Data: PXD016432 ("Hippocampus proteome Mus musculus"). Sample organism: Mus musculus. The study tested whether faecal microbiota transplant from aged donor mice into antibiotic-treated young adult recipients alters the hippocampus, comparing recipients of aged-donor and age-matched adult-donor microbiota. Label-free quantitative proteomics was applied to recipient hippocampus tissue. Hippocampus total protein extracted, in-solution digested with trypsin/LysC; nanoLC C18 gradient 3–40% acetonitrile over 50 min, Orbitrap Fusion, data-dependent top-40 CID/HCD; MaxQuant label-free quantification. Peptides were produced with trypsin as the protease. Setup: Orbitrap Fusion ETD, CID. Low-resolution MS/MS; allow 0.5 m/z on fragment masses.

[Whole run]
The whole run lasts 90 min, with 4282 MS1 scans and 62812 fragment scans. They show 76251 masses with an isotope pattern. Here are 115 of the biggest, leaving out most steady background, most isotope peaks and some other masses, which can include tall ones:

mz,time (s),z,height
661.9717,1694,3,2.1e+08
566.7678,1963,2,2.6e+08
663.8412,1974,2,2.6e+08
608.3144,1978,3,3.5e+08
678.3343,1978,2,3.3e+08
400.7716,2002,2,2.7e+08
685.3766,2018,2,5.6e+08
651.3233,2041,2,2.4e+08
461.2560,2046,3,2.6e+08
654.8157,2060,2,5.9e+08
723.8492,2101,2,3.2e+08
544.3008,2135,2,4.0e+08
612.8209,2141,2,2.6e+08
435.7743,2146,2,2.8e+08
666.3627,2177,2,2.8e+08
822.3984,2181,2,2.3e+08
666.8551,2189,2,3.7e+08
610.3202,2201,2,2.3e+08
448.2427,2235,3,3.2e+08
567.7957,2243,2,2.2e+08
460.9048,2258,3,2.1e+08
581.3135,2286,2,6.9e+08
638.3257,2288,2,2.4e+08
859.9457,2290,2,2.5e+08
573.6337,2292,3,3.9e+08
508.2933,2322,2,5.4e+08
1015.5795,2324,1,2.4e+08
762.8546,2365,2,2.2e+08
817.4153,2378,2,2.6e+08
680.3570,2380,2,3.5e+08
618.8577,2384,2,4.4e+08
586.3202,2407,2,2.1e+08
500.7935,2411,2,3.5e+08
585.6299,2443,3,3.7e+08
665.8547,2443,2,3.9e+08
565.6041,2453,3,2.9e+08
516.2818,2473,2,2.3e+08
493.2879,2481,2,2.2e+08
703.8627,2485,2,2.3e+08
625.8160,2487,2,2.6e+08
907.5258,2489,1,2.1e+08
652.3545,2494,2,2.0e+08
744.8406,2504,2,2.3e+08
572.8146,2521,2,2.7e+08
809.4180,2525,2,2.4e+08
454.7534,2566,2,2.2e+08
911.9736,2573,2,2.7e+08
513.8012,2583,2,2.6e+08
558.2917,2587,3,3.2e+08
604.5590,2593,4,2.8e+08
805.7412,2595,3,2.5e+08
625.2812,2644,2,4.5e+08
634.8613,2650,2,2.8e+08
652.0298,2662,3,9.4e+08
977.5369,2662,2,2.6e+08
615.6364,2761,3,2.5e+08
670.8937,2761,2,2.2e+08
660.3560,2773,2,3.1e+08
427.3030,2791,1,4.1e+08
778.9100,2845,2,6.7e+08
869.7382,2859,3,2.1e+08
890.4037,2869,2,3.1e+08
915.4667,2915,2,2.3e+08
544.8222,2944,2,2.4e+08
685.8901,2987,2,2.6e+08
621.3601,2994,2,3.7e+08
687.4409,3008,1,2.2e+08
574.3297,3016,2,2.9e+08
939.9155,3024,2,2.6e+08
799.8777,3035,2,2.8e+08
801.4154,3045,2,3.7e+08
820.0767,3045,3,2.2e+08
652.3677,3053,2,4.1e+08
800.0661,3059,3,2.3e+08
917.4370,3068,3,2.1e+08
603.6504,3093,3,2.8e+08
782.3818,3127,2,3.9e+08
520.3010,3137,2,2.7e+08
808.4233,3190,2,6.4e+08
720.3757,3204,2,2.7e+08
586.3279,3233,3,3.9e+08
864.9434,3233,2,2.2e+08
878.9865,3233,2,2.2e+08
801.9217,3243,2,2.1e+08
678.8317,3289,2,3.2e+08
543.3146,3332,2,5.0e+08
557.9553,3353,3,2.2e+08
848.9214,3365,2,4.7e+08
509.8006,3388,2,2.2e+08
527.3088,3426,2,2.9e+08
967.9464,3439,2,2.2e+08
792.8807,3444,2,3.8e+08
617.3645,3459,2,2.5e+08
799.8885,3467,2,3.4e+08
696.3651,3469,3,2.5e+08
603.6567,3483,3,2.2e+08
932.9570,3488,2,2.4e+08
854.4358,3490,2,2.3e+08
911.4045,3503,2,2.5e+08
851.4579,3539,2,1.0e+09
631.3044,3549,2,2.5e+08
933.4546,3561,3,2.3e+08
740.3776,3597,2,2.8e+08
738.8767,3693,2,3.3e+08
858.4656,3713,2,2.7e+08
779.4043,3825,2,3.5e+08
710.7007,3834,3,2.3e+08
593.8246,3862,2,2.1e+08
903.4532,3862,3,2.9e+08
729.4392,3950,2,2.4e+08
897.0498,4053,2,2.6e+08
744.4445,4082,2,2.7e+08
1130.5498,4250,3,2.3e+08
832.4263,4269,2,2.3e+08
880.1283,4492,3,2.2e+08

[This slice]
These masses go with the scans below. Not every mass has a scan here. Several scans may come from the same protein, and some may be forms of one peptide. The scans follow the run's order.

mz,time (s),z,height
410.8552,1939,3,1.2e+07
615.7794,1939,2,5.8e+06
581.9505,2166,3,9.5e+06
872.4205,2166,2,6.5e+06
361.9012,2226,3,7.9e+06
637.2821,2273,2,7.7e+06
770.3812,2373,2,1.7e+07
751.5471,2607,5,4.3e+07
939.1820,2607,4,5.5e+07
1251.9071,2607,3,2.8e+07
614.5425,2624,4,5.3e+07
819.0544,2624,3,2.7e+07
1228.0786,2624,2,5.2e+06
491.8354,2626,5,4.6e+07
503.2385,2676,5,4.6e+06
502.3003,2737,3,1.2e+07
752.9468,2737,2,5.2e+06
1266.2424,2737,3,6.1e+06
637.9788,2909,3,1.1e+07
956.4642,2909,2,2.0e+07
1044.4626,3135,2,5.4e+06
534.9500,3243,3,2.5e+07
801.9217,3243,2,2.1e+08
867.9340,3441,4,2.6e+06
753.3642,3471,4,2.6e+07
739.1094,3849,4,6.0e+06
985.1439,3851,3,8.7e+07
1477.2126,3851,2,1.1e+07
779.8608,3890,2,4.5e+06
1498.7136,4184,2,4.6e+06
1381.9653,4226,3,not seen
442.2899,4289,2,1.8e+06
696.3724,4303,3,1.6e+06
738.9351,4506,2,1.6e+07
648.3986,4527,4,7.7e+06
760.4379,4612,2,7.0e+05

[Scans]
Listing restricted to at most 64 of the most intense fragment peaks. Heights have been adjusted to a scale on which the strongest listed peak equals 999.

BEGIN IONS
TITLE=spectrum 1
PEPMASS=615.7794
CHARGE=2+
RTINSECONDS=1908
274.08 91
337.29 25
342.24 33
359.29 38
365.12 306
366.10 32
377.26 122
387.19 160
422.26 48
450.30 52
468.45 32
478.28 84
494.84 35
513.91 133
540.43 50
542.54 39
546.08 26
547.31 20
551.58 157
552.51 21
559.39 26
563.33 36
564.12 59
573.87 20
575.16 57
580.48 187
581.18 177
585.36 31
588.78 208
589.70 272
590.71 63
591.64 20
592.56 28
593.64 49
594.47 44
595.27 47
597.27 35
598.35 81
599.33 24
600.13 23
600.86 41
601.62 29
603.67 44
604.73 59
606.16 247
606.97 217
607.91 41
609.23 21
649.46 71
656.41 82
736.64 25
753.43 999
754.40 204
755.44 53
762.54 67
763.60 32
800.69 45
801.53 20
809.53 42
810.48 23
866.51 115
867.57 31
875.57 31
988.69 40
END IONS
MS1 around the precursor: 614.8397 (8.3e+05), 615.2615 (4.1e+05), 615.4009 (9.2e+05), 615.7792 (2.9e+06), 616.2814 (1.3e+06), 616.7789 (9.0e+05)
Assigned peaks: 337.29 [a3+], 365.12 [b3+], 366.10 [b3+ M+1], 377.26 [y6++], 422.26 [y3+], 450.30 [a4+], 478.28 [b4+], 513.91 [y8++], 559.39 [y4+], 656.41 [y5+], 753.43 [y6+], 754.40 [y6+ M+1], 809.53 [b7+], 810.48 [b7+ M+1], 866.51 [y7+], 867.57 [y7+ M+1]
Rank 1: GFC(cam)LPPHC(cam)SR
Match probability: 99%

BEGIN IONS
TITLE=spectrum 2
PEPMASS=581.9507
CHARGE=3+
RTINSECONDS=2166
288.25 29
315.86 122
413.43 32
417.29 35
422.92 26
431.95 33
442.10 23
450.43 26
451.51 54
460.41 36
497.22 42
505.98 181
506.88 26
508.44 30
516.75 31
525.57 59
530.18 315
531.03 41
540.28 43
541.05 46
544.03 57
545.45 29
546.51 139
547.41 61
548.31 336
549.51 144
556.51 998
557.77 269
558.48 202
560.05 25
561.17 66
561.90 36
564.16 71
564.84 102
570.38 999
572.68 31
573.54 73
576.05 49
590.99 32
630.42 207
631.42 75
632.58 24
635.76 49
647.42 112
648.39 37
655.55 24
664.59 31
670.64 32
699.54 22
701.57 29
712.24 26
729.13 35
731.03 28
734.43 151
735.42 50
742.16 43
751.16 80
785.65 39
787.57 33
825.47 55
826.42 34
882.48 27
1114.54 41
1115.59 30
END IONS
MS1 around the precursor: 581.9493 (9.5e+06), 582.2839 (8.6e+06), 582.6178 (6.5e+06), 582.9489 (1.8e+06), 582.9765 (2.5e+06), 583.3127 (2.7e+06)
Assigned peaks: 288.25 [y2+], 413.43 [b7++], 417.29 [y3+], 431.95 [y7++], 460.41 [y8++], 505.98 [b9++], 546.51 [y4+], 547.41 [y4+ M+1], 630.42 [y5-NH3+], 631.42 [y5-NH3+ M+1], 647.42 [y5+], 648.39 [y5+ M+1], 701.57 [y12++], 712.24 [b6+], 734.43 [y6+], 735.42 [y6+ M+1], 751.16 [y13++], 825.47 [b7+], 826.42 [b7+ M+1], 882.48 [b8+]
Rank 1: NEVHTMLGQSTEEIR
Match probability: 99%

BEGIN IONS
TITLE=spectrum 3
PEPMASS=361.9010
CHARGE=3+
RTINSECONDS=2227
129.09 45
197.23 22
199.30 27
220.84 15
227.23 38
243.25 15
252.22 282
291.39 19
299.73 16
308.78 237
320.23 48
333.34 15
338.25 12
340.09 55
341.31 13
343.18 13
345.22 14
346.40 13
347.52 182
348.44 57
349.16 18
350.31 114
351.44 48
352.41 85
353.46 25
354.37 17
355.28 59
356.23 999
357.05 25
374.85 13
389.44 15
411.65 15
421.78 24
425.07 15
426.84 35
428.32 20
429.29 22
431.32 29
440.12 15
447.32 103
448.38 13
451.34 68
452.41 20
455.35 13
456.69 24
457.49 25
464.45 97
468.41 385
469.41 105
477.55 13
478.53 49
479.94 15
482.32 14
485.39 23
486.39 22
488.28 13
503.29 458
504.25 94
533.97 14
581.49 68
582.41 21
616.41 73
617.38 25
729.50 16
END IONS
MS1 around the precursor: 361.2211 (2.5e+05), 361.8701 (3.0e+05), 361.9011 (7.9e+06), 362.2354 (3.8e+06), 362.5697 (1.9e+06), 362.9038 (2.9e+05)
Assigned peaks: 252.22 [y4++], 308.78 [y5++], 355.28 [b3+], 356.23 [prec-H2O+++], 421.78 [y7++], 451.34 [b4-NH3+], 452.41 [b4-NH3+ M+1], 468.41 [b4+], 469.41 [b4+ M+1], 478.53 [y8++], 503.29 [y4+], 504.25 [y4+ M+1], 581.49 [b5+], 582.41 [b5+ M+1], 616.41 [y5+], 617.38 [y5+ M+1]
Rank 1: QLLILSQIR
Match probability: 99%

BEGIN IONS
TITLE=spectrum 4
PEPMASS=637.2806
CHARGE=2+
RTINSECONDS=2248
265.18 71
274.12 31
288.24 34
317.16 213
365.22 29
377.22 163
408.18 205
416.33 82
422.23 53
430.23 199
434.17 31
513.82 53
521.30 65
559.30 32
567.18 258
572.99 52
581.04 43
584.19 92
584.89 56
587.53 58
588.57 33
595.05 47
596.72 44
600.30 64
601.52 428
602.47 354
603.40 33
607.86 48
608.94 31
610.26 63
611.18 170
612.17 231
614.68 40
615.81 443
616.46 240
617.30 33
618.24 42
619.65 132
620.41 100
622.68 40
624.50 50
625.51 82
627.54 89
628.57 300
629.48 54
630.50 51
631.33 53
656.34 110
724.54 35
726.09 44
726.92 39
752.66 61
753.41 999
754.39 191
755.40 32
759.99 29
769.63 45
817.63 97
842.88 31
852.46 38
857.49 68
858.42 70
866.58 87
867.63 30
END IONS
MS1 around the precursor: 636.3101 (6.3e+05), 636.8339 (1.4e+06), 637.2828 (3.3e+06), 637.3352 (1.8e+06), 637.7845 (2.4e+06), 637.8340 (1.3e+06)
Relative to scan 1, the neutral mass is about 43.00 Da heavier. The peaks in common include scan 1's y3+, y4+, y5+, y6+, y6++ and y7+. Moved by the same mass: scan 1's b3+ to 408.18, b4+ to 521.30, b7+ to 852.46.
Assigned peaks: 377.22 [y6++], 408.18 [b3+], 422.23 [y3+], 521.30 [b4+], 559.30 [y4+], 600.30 [b5-H2O+], 618.24 [b5+], 628.57 [prec-H2O++], 656.34 [y5+], 753.41 [y6+], 754.39 [y6+ M+1], 852.46 [b7+], 866.58 [y7+], 867.63 [y7+ M+1]
Rank 1: (carb)-GFC(cam)LPPHC(cam)SR
Match probability: 80%

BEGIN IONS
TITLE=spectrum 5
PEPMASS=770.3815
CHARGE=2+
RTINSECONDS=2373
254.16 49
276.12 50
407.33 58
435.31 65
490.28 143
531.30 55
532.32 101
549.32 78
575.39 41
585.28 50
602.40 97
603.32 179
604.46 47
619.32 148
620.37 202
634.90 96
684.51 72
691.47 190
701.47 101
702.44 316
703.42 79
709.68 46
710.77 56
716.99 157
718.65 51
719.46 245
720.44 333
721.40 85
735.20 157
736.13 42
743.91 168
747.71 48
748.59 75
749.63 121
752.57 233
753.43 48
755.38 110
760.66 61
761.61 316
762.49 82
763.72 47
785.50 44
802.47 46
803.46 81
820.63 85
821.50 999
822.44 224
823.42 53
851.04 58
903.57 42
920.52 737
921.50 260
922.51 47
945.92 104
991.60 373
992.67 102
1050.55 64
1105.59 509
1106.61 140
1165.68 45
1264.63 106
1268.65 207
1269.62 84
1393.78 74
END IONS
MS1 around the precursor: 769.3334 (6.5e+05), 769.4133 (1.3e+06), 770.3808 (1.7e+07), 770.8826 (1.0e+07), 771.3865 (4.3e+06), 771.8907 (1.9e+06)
Assigned peaks: 254.16 [b3-H2O+], 276.12 [y2+], 407.33 [a4+], 435.31 [b4+], 490.28 [y4+], 531.30 [b5-H2O+], 532.32 [b5-NH3+], 549.32 [b5+], 602.40 [b6-H2O+ or y5-NH3+], 603.32 [b6-NH3+], 604.46 [b6-NH3+ M+1], 619.32 [y5+], 620.37 [b6+], 634.90 [y11++], 691.47 [y12++ or a7+], 701.47 [b7-H2O+], 702.44 [b7-NH3+ or y6-H2O+], 719.46 [b7+], 720.44 [y6+], 721.40 [y6+ M+1], 735.20 [y13++], 761.61 [prec-H2O++], 802.47 [b8-H2O+], 803.46 [b8-NH3+ or y7-H2O+], 821.50 [y7+], 822.44 [y7+ M+1], 920.52 [y8+], 991.60 [y9+], 992.67 [y9+ M+1], 1050.55 [b10+], 1105.59 [y10+], 1106.61 [y10+ M+1], 1165.68 [b11+], 1264.63 [b12+], 1268.65 [y11+], 1269.62 [y11+ M+1], 1393.78 [b13+]
Rank 1: ASLYNAVTTEDVEK
Match probability: 99%

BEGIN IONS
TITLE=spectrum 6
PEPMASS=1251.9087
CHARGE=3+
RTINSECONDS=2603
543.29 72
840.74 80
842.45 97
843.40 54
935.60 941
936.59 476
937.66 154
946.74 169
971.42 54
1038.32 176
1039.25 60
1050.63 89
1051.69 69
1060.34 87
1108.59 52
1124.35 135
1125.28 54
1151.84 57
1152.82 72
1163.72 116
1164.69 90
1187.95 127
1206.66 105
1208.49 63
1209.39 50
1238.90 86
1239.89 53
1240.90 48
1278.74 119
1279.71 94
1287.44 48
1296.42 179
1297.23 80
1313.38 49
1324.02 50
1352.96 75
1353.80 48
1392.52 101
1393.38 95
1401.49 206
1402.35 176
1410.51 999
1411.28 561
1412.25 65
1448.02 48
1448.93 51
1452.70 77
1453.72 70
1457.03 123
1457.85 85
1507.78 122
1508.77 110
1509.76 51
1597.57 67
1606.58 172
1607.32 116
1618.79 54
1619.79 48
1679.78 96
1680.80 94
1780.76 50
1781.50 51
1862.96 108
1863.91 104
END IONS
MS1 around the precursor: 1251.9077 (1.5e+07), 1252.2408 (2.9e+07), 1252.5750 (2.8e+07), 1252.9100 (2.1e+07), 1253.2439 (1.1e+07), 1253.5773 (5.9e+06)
Assigned peaks: 543.29 [b5+], 842.45 [b8+], 843.40 [b8+ M+1], 935.60 [y8+], 936.59 [y8+ M+1], 946.74 [b17++], 971.42 [b9+], 1038.32 [y19++], 1050.63 [y9+], 1051.69 [y9+ M+1], 1060.34 [b19++], 1108.59 [b10+], 1124.35 [b20++], 1151.84 [y21++], 1152.82 [b21++], 1163.72 [y10+], 1164.69 [y10+ M+1], 1206.66 [y33+++], 1238.90 [b23++], 1278.74 [y11+], 1279.71 [y11+ M+1], 1296.42 [b24++], 1324.02 [y24++], 1352.96 [b25++], 1392.52 [y25++], 1410.51 [b26++], 1452.70 [b13+], 1453.72 [b13+ M+1], 1457.03 [y26++], 1507.78 [y14+], 1508.77 [y14+ M+1], 1606.58 [y29++], 1618.79 [y15-NH3+], 1619.79 [y15-NH3+ M+1], 1679.78 [b15+], 1680.80 [b15+ M+1], 1781.50 [b33-H2O++], 1862.96 [y17+], 1863.91 [y17+ M+1]
Rank 1: HGGYQPSDEHKTDLNPDNLQGGDDLDPNYVLSSR
Match probability: 99%

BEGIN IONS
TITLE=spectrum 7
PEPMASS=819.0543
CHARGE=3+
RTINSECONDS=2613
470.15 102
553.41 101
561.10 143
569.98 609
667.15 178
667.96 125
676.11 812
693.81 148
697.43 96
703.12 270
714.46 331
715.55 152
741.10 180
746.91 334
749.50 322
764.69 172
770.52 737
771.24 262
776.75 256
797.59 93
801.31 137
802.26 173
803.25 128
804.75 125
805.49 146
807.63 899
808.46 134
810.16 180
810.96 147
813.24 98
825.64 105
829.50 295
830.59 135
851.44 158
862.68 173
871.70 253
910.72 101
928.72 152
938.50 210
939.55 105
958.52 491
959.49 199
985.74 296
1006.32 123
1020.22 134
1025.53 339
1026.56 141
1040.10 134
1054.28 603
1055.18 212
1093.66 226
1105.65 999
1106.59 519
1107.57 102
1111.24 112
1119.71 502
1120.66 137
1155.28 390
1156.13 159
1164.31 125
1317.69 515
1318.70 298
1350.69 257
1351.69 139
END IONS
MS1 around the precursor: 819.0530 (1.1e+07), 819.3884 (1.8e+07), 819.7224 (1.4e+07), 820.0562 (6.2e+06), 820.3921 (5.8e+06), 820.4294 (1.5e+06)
Assigned peaks: 553.41 [b9++], 569.98 [y10++], 676.11 [y12++], 697.43 [b6-NH3+ or y6-NH3+], 714.46 [b6+ or y6+], 746.91 [b19+++], 749.50 [y13++], 770.52 [b20+++], 829.50 [b7+], 830.59 [b7+ M+1], 851.44 [y7+], 862.68 [b15-H2O++ or y15-H2O++], 871.70 [b15++ or y15++], 928.72 [b16++], 938.50 [y8+], 939.55 [y8+ M+1], 958.52 [b8+], 959.49 [b8+ M+1], 985.74 [b17++], 1020.22 [y18++], 1025.53 [y9+], 1026.56 [y9+ M+1], 1054.28 [b18++], 1093.66 [y19++], 1105.65 [b9+], 1106.59 [b9+ M+1], 1119.71 [b19++], 1155.28 [b20++], 1317.69 [b11+], 1318.70 [b11+ M+1], 1350.69 [y12+], 1351.69 [y12+ M+1]
Rank 1: LRFPAEDEFPDLSSHNNHMAK
Match probability: 99%

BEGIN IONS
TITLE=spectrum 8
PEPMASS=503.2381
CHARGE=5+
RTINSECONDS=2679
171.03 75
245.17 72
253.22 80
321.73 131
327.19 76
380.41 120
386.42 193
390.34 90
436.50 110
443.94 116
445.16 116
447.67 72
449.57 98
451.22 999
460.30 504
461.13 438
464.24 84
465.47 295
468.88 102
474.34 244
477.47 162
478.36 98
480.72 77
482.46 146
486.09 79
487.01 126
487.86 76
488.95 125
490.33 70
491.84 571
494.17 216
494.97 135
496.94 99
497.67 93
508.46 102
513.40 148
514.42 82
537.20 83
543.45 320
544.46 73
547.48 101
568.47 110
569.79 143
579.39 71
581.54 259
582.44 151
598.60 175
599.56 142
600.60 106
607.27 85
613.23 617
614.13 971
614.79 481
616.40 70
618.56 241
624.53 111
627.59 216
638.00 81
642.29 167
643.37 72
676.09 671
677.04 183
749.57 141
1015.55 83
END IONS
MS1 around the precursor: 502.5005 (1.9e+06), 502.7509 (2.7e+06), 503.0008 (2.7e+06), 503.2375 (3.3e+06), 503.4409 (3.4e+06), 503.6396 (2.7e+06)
Relative to scan 7, this peptide measures about 57.01 Da heavier. The peaks in common include that scan's y10++, y12++ and y13++. Shifted by that mass: that scan's b8+ to 1015.55.
Assigned peaks: 171.03 [b1+], 321.73 [b5++], 327.19 [b2+], 380.41 [y10+++], 386.42 [b6++], 443.94 [b7++], 451.22 [y12+++], 474.34 [b3+], 486.09 [y4+], 508.46 [b8++], 513.40 [y9++], 569.79 [y10++], 581.54 [y15+++ or b9++], 624.53 [y16+++ or b5-H2O+], 627.59 [y11++], 642.29 [b5+], 643.37 [b5+ M+1], 676.09 [y12++], 749.57 [y13++], 1015.55 [b8+]
Rank 1: (cam)-LRFPAEDEFPDLSSHNNHMAK
Match probability: 80%

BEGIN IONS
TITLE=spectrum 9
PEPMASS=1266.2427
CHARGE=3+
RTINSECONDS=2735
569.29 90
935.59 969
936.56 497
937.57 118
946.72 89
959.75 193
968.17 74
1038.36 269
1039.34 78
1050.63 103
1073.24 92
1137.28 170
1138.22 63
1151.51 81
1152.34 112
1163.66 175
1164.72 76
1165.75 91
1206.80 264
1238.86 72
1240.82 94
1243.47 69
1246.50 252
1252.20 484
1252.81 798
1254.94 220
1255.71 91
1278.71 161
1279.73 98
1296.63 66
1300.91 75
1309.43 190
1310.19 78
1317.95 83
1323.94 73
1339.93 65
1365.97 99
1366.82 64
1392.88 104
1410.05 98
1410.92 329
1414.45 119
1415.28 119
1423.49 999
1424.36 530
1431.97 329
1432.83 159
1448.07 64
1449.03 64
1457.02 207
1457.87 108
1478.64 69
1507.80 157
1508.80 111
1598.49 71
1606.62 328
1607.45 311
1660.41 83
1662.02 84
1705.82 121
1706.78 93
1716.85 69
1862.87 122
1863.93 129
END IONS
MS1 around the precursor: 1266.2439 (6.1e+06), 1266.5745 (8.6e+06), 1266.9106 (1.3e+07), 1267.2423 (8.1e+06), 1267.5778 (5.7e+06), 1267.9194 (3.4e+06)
Assigned peaks: 569.29 [b5-NH3+], 935.59 [y8+], 936.56 [y8+ M+1], 968.17 [b17++], 1038.36 [y19++], 1050.63 [y9+], 1151.51 [b10+], 1163.66 [y10+], 1164.72 [y10+ M+1], 1278.71 [y11+], 1279.73 [y11+ M+1], 1317.95 [b24++], 1323.94 [y24++], 1431.97 [b26++], 1457.02 [y26++], 1478.64 [b13-NH3+], 1507.80 [y14+], 1508.80 [y14+ M+1], 1606.62 [y29++], 1705.82 [b15-NH3+], 1706.78 [b15-NH3+ M+1], 1862.87 [y17+], 1863.93 [y17+ M+1]
Rank 1: (carb)-HGGYQPSDEHKTDLNPDNLQGGDDLDPNYVLSSR
Match probability: 30%

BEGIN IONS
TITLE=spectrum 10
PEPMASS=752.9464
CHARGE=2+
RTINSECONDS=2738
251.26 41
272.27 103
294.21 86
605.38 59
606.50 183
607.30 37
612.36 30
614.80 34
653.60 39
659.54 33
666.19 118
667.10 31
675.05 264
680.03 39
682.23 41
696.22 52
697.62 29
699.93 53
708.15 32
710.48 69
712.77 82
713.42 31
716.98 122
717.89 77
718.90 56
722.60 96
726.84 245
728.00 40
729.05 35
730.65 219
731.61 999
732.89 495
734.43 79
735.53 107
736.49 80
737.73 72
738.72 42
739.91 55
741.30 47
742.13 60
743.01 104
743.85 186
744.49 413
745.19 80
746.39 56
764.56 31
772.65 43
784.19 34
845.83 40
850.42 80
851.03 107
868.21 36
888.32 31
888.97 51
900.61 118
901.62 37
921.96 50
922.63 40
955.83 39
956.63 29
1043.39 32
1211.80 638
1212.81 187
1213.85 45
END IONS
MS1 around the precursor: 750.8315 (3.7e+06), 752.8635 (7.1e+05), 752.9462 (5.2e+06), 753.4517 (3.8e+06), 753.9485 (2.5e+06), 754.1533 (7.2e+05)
Assigned peaks: 294.21 [b2+], 605.38 [b5+], 606.50 [y11++], 659.54 [y6+], 666.19 [y12-H2O++], 675.05 [y12++], 743.85 [prec-H2O++], 772.65 [y7+], 900.61 [y8+], 901.62 [y8+ M+1], 1211.80 [y11+], 1212.81 [y11+ M+1]
Rank 1: (carb)-IHPVDKLTIQGLK
Match probability: 85%

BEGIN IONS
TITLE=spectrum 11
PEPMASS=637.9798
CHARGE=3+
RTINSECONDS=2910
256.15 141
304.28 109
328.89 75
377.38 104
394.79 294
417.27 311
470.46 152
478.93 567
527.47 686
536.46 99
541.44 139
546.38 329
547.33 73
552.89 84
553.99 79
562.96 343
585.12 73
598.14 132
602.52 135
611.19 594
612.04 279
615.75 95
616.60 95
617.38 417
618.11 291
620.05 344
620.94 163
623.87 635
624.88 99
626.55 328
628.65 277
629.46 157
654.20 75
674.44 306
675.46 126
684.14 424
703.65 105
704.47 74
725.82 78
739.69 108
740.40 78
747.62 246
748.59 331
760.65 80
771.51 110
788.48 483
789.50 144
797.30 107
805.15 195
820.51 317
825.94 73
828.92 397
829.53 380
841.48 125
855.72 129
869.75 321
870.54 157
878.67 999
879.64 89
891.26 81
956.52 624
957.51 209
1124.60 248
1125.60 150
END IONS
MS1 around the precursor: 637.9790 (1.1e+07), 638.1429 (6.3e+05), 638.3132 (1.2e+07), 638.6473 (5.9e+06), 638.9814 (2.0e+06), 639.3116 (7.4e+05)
Assigned peaks: 256.15 [b2+], 304.28 [y2+], 394.79 [y6++], 417.27 [y3+], 478.93 [y8++ or b8++], 527.47 [b9++], 536.46 [y9++], 546.38 [y4+], 547.33 [y4+ M+1], 562.96 [b10++], 620.05 [b11++], 674.44 [y5+], 675.46 [y5+ M+1], 684.14 [b12++], 747.62 [y13++], 748.59 [b13++], 771.51 [y6-NH3+], 788.48 [y6+], 789.50 [y6+ M+1], 805.15 [b14++], 828.92 [y14++], 841.48 [b7+], 869.75 [b15++], 878.67 [y15++], 956.52 [y8+ or b8+], 1124.60 [b10+], 1125.60 [b10+ M+1]
Rank 1: (carb)-IVYGHLDDPANQEIER
Match probability: 85%

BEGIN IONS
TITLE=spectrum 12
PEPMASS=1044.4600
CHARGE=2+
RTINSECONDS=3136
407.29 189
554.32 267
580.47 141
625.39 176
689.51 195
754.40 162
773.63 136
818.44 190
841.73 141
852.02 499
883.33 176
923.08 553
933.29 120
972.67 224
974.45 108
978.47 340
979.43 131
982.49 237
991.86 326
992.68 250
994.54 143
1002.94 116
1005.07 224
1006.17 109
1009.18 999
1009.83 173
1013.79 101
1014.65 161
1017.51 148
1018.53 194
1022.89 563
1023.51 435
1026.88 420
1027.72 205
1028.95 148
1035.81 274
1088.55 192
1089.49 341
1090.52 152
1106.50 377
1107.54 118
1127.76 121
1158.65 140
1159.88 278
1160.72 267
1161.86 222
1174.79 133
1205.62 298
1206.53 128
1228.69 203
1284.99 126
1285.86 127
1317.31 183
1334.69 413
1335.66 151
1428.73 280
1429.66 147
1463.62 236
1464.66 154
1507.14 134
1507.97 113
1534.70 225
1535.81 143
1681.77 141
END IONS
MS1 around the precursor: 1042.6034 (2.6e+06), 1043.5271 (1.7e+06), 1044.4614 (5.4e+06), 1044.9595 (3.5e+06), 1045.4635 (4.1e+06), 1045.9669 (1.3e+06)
Assigned peaks: 407.29 [b3+], 554.32 [b4+], 625.39 [b5+], 689.51 [y6+], 754.40 [b6+], 818.44 [y7+], 883.33 [b7+], 923.08 [y15++], 972.67 [y16++], 978.47 [y8+], 979.43 [y8+ M+1], 982.49 [b8+], 1089.49 [y9-NH3+], 1090.52 [y9-NH3+ M+1], 1106.50 [y9+], 1107.54 [y9+ M+1], 1205.62 [y10+], 1206.53 [y10+ M+1], 1334.69 [y11+], 1335.66 [y11+ M+1], 1463.62 [y12+], 1464.66 [y12+ M+1], 1534.70 [y13+], 1535.81 [y13+ M+1], 1681.77 [y14+]
Rank 1: (carb)-TVYFAEEVQC(cam)EGNSFHK
Match probability: 90%

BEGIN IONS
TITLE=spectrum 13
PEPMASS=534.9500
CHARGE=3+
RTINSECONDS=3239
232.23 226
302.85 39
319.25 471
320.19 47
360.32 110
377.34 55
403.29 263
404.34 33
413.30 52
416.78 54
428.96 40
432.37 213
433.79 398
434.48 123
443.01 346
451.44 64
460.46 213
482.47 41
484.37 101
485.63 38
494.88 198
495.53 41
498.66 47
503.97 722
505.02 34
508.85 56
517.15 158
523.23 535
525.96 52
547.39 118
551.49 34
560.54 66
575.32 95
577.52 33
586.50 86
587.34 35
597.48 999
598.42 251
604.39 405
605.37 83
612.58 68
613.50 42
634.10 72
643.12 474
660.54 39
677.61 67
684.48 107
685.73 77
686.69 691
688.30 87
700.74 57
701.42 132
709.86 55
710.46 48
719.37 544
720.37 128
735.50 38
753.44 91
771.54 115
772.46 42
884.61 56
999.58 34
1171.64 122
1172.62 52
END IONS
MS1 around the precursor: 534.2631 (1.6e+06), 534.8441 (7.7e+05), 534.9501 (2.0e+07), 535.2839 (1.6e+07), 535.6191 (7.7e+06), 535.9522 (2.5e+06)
Assigned peaks: 232.23 [y2+], 302.85 [y6++], 319.25 [y3+], 360.32 [y7++], 377.34 [b8-H2O++], 413.30 [b4+], 416.78 [y8++], 432.37 [y4+], 433.79 [b9-H2O++], 443.01 [b9++], 451.44 [y9-H2O++], 460.46 [y9++], 484.37 [b5+], 494.88 [y10-H2O++], 503.97 [y10++], 547.39 [y5+], 551.49 [y11-H2O++], 560.54 [y11++], 577.52 [b12-H2O++], 586.50 [b12++], 597.48 [b6+], 598.42 [b6+ M+1], 604.39 [y6+], 605.37 [y6+ M+1], 634.10 [b13-H2O++], 643.12 [b13++], 660.54 [y13++], 677.61 [b14-H2O++], 684.48 [b7+], 686.69 [b14++], 709.86 [y14++], 719.37 [y7+], 720.37 [y7+ M+1], 753.44 [b8-H2O+], 771.54 [b8+], 772.46 [b8+ M+1], 884.61 [b9+], 999.58 [b10+], 1171.64 [b12+]
Rank 1: LAVEALSSLDGDLSGR
Match probability: 99%

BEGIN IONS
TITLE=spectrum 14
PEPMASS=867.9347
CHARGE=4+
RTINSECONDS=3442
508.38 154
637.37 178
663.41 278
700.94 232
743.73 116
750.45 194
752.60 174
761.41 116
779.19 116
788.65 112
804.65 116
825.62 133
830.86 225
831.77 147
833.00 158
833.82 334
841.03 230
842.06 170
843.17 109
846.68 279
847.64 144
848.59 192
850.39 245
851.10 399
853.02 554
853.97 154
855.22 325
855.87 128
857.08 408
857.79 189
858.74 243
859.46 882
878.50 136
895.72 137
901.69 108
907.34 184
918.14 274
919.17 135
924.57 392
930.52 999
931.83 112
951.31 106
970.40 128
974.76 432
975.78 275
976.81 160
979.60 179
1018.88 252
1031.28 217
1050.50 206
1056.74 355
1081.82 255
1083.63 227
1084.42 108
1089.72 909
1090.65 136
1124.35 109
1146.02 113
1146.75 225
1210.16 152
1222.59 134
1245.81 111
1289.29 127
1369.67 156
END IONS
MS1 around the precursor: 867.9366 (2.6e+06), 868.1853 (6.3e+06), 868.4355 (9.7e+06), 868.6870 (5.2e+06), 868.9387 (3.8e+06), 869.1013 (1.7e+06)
Assigned peaks: 508.38 [y3+], 637.37 [y4+], 663.41 [b5-H2O+], 750.45 [y5+], 761.41 [b6-NH3+ or b13++], 841.03 [y20+++], 878.50 [y6+], 918.14 [y14++], 930.52 [y23+++], 931.83 [b16++], 974.76 [y15++], 979.60 [y7+], 1031.28 [y16++], 1050.50 [b9+ or b18++], 1081.82 [y17++], 1089.72 [y27+++], 1124.35 [b19++], 1146.02 [y18++], 1210.16 [y19++], 1222.59 [y9+], 1245.81 [b21++], 1289.29 [y21++], 1369.67 [y10+]
Rank 1: (carb)-C(cam)VIKHPNGTQETILLNHTFNETQIEWFR
Match probability: 65%
Lower-ranked matches: C(cam)VIK(carb)HPNGTQETILLNHTFNETQIEWFR [15%]

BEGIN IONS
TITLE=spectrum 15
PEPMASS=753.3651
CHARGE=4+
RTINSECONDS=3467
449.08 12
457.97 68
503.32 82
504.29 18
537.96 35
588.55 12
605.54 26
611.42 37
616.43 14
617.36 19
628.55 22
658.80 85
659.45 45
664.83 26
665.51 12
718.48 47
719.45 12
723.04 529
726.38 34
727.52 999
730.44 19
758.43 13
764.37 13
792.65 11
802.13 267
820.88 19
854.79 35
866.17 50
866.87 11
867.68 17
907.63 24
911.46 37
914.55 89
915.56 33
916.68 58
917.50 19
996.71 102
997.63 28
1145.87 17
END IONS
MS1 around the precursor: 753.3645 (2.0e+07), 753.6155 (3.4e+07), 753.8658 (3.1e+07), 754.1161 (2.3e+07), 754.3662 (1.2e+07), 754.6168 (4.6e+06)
Assigned peaks: 457.97 [y9++], 503.32 [y5+], 504.29 [y5+ M+1], 537.96 [y10++], 611.42 [b4+], 911.46 [b6-NH3+], 914.55 [y9+], 915.56 [y9+ M+1]
Rank 1: (cam)-NYEFMWNPHLGYILTC(cam)PSNLGTGLR
Match probability: 30%

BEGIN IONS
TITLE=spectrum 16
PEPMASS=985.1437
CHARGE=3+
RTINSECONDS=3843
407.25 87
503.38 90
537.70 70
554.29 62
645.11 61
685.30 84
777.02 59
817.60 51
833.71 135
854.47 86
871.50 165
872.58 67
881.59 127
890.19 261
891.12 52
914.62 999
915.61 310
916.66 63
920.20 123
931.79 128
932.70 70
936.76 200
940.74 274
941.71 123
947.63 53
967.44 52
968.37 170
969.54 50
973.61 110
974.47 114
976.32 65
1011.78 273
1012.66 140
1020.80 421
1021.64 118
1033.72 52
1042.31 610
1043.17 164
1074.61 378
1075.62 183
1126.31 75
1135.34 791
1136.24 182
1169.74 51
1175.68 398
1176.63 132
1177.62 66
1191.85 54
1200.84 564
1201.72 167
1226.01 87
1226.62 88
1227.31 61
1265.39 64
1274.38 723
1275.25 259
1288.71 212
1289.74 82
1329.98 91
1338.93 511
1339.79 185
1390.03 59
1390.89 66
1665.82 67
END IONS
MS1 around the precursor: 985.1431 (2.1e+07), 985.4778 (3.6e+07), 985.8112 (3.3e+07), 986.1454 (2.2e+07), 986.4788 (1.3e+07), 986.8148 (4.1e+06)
Assigned peaks: 407.25 [b3+], 503.38 [y5+], 554.29 [b4+], 645.11 [y12++], 685.30 [b5+], 777.02 [b12++], 817.60 [y8+], 833.71 [b13++], 854.47 [b6-NH3+], 871.50 [b6+], 872.58 [b6+ M+1], 890.19 [b14++], 914.62 [y9+], 915.61 [y9+ M+1], 931.79 [b15-H2O++], 936.76 [y17++], 940.74 [b15++], 967.44 [b7-H2O+], 968.37 [b7-NH3+], 969.54 [b7-NH3+ M+1], 976.32 [y18-H2O++], 1011.78 [b16-H2O++], 1020.80 [b16++], 1042.31 [y19++], 1074.61 [y10+], 1075.62 [y10+ M+1], 1126.31 [y20-H2O++], 1135.34 [y20++], 1169.74 [b19++], 1175.68 [y11+], 1176.63 [y11+ M+1], 1191.85 [y21-H2O++], 1200.84 [y21++], 1226.01 [b20++], 1265.39 [y22-H2O++], 1274.38 [y22++], 1288.71 [y12+], 1289.74 [y12+ M+1], 1329.98 [y23-H2O++], 1338.93 [y23++], 1665.82 [b13+]
Rank 1: NYEFMWNPHLGYILTC(cam)PSNLGTGLR
Match probability: 99%

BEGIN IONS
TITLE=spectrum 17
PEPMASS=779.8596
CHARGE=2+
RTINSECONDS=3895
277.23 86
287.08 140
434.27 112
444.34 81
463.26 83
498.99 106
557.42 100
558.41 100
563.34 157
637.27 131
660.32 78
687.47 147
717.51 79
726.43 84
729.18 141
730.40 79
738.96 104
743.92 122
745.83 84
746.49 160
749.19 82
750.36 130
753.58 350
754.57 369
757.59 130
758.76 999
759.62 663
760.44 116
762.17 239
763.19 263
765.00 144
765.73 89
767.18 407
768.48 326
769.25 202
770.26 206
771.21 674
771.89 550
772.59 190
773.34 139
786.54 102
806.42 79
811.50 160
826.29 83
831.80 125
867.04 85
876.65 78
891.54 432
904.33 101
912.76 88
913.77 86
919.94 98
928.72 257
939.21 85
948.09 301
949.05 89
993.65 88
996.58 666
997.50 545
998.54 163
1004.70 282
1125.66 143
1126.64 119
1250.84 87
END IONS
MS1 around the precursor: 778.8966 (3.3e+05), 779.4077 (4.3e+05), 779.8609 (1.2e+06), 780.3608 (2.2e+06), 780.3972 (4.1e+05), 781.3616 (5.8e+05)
Assigned peaks: 287.08 [b2+], 434.27 [b3+], 498.99 [y8++], 558.41 [y4+], 563.34 [b4+], 660.32 [b5+], 687.47 [y5+], 771.21 [prec-H2O++], 786.54 [y6+], 996.58 [y8+], 1125.66 [y9+], 1126.64 [y9+ M+1]
Rank 1: (carb)-GWFEPIVEDMHR
Match probability: 65%

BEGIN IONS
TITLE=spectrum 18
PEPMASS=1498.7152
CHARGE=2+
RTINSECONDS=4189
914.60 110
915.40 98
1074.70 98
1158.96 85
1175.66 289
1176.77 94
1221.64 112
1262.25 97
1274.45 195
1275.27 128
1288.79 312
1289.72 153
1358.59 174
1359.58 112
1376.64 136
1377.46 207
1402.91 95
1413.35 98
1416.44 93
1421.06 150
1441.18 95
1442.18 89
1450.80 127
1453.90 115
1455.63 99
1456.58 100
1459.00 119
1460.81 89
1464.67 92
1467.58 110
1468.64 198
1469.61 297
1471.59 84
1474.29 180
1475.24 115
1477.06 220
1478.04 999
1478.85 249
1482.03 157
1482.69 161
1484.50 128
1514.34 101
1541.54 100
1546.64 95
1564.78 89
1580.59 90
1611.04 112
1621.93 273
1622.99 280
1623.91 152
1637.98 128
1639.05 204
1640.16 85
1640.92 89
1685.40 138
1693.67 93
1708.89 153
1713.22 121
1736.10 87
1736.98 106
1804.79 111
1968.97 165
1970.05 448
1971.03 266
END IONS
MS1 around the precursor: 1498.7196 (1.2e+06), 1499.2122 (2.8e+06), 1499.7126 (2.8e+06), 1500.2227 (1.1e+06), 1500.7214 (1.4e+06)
Assigned peaks: 914.60 [y9+], 1074.70 [y10+], 1175.66 [y11+], 1176.77 [y11+ M+1], 1274.45 [y22++], 1288.79 [y12+], 1289.72 [y12+ M+1], 1358.59 [b10-NH3+], 1359.58 [b10-NH3+ M+1], 1564.78 [y14+], 1621.93 [y15+], 1622.99 [y15+ M+1], 1708.89 [b13+], 1968.97 [y18+]
Rank 1: (carb)-NYEFMWNPHLGYILTC(cam)PSNLGTGLR
Match probability: 30%

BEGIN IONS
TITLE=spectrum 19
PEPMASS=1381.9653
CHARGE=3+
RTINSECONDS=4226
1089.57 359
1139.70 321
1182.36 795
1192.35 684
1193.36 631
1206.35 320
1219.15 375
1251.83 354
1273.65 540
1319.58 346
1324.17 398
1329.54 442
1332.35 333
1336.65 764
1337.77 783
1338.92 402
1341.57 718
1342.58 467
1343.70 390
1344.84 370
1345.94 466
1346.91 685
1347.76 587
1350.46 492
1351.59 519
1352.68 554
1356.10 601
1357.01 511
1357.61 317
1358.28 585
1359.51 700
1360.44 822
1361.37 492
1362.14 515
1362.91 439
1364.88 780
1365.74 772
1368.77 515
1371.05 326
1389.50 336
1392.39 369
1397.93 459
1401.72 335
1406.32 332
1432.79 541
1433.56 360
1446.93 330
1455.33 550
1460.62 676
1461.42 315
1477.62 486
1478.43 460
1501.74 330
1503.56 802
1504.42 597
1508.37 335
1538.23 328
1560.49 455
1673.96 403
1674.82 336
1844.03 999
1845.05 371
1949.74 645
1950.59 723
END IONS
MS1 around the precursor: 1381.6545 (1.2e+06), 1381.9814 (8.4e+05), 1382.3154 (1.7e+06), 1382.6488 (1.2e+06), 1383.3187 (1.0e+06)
Assigned peaks: 1362.14 [y23++], 1397.93 [y24++], 1455.33 [y25++], 1503.56 [y26++], 1844.03 [b32++]
Rank 1: IPDPSTWNLNPDASYVYFC(cam)AN(deam)ETVHGVEFDFVPDVK
Match probability: 30%
Lower-ranked matches: IPDPSTWNLN(deam)PDASYVYFC(cam)ANETVHGVEFDFVPDVK [5%]

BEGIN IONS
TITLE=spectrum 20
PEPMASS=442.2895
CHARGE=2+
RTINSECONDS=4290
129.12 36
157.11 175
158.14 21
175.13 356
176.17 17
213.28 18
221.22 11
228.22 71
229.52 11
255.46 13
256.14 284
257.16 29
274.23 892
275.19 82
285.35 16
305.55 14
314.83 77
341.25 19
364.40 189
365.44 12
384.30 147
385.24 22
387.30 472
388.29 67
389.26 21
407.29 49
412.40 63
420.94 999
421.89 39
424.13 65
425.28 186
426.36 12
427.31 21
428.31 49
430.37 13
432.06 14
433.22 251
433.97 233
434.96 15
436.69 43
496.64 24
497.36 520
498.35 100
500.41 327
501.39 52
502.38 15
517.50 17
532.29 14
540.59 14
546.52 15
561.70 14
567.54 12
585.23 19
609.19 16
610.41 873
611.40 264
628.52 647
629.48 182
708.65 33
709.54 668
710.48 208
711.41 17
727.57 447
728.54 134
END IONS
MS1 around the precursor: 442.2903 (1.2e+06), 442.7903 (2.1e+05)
Assigned peaks: 129.12 [a1+], 157.11 [b1+], 175.13 [y1+], 228.22 [a2+], 256.14 [b2+], 274.23 [y2+], 314.83 [y5++], 364.40 [y6++], 384.30 [b3+], 385.24 [b3+ M+1], 387.30 [y3+], 388.29 [y3+ M+1], 433.22 [prec-H2O++], 497.36 [b4+], 498.35 [b4+ M+1], 500.41 [y4+], 501.39 [y4+ M+1], 610.41 [b5+], 628.52 [y5+], 629.48 [y5+ M+1], 709.54 [b6+], 727.57 [y6+], 728.54 [y6+ M+1]
Rank 1: (carb)-LVQLLVR
Match probability: 90%

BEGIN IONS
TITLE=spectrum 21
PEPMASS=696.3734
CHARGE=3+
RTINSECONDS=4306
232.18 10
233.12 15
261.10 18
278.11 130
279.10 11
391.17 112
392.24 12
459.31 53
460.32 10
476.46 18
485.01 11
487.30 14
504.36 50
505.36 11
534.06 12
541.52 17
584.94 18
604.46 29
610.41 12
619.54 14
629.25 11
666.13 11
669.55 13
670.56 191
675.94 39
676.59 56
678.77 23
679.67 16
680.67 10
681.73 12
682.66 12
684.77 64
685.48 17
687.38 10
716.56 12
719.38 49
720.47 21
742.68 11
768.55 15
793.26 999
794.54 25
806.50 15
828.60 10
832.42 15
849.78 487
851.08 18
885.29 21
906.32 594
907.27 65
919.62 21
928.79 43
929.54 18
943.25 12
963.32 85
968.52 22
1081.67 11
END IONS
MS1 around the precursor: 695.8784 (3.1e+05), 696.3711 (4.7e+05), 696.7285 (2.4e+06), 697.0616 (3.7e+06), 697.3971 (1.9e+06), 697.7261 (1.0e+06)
Against scan 13, the neutral mass is about 484.27 Da heavier. Recurring here: scan 13's y6+ and y7+. Moved by the same mass, divided by the ion's charge: that scan's b5+ to 968.52 (b9+ here), b13++ to 885.29 (b17++ here), b14++ to 928.79 (b18++ here).
Assigned peaks: 604.46 [y6+], 675.94 [b13-H2O++], 719.38 [y7+], 720.47 [y7+ M+1], 793.26 [y16-H2O++], 885.29 [b17++], 919.62 [y9+], 928.79 [b18++], 968.52 [b9+]
Rank 1: (carb)-AIEKLAVEALSSLDGDLSGR
Match probability: 80%

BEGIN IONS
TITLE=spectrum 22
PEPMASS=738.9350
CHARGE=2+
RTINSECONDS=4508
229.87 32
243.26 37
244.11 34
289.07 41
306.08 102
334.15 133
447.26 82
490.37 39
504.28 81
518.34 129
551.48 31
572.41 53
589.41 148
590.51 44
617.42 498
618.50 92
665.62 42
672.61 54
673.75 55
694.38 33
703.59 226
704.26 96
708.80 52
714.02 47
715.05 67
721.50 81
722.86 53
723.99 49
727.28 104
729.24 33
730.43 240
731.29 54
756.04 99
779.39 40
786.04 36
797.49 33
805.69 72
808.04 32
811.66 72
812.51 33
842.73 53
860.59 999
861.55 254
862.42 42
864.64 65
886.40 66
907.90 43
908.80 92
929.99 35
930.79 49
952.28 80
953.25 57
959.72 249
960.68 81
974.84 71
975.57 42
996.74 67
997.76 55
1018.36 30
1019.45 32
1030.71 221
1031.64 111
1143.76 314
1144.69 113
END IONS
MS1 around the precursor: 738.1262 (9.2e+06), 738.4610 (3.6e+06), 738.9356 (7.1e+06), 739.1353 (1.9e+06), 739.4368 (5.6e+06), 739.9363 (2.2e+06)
Assigned peaks: 306.08 [a2+], 334.15 [b2+], 447.26 [b3+], 490.37 [a4+], 518.34 [b4+], 551.48 [y5+], 572.41 [y11++], 589.41 [a5+], 617.42 [b5+], 618.50 [b5+ M+1], 860.59 [y8+], 861.55 [y8+ M+1], 959.72 [y9+], 960.68 [y9+ M+1], 1030.71 [y10+], 1031.64 [y10+ M+1], 1143.76 [y11+], 1144.69 [y11+ M+1]
Rank 1: WFLAVPLVSLGFK
Match probability: 99%

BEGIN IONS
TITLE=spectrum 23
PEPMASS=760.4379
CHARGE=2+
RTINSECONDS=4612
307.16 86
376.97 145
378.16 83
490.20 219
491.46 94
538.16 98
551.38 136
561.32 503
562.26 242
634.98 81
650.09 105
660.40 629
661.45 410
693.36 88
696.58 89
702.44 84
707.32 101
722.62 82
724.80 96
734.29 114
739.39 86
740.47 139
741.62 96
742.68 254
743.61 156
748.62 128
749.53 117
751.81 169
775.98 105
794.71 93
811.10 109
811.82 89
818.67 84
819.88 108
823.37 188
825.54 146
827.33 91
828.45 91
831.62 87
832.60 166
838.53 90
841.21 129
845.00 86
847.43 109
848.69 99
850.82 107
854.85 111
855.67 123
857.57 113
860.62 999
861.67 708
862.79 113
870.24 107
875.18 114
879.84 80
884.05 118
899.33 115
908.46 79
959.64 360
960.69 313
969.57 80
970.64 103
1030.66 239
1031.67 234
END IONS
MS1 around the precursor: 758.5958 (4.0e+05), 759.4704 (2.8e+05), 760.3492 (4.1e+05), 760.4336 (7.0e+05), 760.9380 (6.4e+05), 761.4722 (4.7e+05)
Relative to scan 22, the neutral mass is about 43.01 Da heavier. The peaks in common include that scan's y5+, y8+, y9+ and y10+. Moved by the same mass: scan 22's b3+ to 490.20, b4+ to 561.32, b5+ to 660.40.
Assigned peaks: 490.20 [b3+], 551.38 [y5+], 561.32 [b4+], 562.26 [b4+ M+1], 660.40 [b5+], 739.39 [b6-H2O+], 860.62 [y8+], 861.67 [y8+ M+1], 959.64 [y9+], 969.57 [b8+], 1030.66 [y10+]
Rank 1: (carb)-WFLAVPLVSLGFK
Match probability: 90%

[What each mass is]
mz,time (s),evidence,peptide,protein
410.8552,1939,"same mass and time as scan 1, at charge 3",GFC(cam)LPPHC(cam)SR,Ckb
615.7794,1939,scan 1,GFC(cam)LPPHC(cam)SR,Ckb
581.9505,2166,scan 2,NEVHTMLGQSTEEIR,Apoe
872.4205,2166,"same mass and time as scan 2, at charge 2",NEVHTMLGQSTEEIR,Apoe
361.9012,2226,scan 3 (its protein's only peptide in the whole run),QLLILSQIR,Lrrfip2 (rests on one peptide)
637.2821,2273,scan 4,(carb)-GFC(cam)LPPHC(cam)SR (uncertain),"Ckb, if the peptide is right"
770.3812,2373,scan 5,ASLYNAVTTEDVEK,Psat1
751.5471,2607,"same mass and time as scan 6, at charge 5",HGGYQPSDEHKTDLNPDNLQGGDDLDPNYVLSSR,Ckb
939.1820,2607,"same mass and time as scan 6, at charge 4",HGGYQPSDEHKTDLNPDNLQGGDDLDPNYVLSSR,Ckb
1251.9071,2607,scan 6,HGGYQPSDEHKTDLNPDNLQGGDDLDPNYVLSSR,Ckb
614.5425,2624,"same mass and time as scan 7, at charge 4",LRFPAEDEFPDLSSHNNHMAK,Ckb
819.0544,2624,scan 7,LRFPAEDEFPDLSSHNNHMAK,Ckb
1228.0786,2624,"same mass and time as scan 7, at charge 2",LRFPAEDEFPDLSSHNNHMAK,Ckb
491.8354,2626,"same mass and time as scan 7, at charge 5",LRFPAEDEFPDLSSHNNHMAK,Ckb
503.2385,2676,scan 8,(cam)-LRFPAEDEFPDLSSHNNHMAK (uncertain),"Ckb, if the peptide is right"
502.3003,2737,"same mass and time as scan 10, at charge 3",(carb)-IHPVDKLTIQGLK,Aco2
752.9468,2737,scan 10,(carb)-IHPVDKLTIQGLK,Aco2
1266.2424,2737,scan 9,(carb)-HGGYQPSDEHKTDLNPDNLQGGDDLDPNYVLSSR (only a guess),"Ckb, if the peptide is right"
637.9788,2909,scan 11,(carb)-IVYGHLDDPANQEIER,Aco2
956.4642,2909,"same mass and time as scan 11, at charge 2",(carb)-IVYGHLDDPANQEIER,Aco2
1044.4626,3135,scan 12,(carb)-TVYFAEEVQC(cam)EGNSFHK,Csrp1
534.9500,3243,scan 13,LAVEALSSLDGDLSGR,Ckb
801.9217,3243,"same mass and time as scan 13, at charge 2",LAVEALSSLDGDLSGR,Ckb
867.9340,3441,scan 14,(carb)-C(cam)VIKHPNGTQETILLNHTFNETQIEWFR (uncertain),"Aco2, if the peptide is right"
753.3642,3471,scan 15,(cam)-NYEFMWNPHLGYILTC(cam)PSNLGTGLR (only a guess),"Ckb, if the peptide is right"
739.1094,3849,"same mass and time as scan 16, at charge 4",NYEFMWNPHLGYILTC(cam)PSNLGTGLR,Ckb
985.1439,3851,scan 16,NYEFMWNPHLGYILTC(cam)PSNLGTGLR,Ckb
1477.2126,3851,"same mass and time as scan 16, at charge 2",NYEFMWNPHLGYILTC(cam)PSNLGTGLR,Ckb
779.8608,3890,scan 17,(carb)-GWFEPIVEDMHR (uncertain),"Apoe, if the peptide is right"
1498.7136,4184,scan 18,(carb)-NYEFMWNPHLGYILTC(cam)PSNLGTGLR (only a guess),"Ckb, if the peptide is right"
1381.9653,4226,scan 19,IPDPSTWNLNPDASYVYFC(cam)AN(deam)ETVHGVEFDFVPDVK (only a guess),"Psat1, if the peptide is right"
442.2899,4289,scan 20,(carb)-LVQLLVR,Ctnnb1
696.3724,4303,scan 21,(carb)-AIEKLAVEALSSLDGDLSGR (uncertain),"Ckb, if the peptide is right"
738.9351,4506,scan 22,WFLAVPLVSLGFK,Ndufa9
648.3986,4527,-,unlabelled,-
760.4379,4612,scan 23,(carb)-WFLAVPLVSLGFK,Ndufa9

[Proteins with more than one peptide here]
- Scans 1, 6, 7, 13 and 16: 5 peptides of Creatine kinase B-type (Ckb, Q04447). These scans cover residues 12-32, 97-130, 139-148, 157-172 and 268-292 of its 381 residues. Scans 4, 8, 9, 15, 18 and 21 may belong here too.
- Scans 10 and 11: 2 peptides of Aconitate hydratase, mitochondrial (Aco2, Q99KI0). These scans cover residues 69-84 and 718-730 of its 780 residues. Scan 14 may belong here too.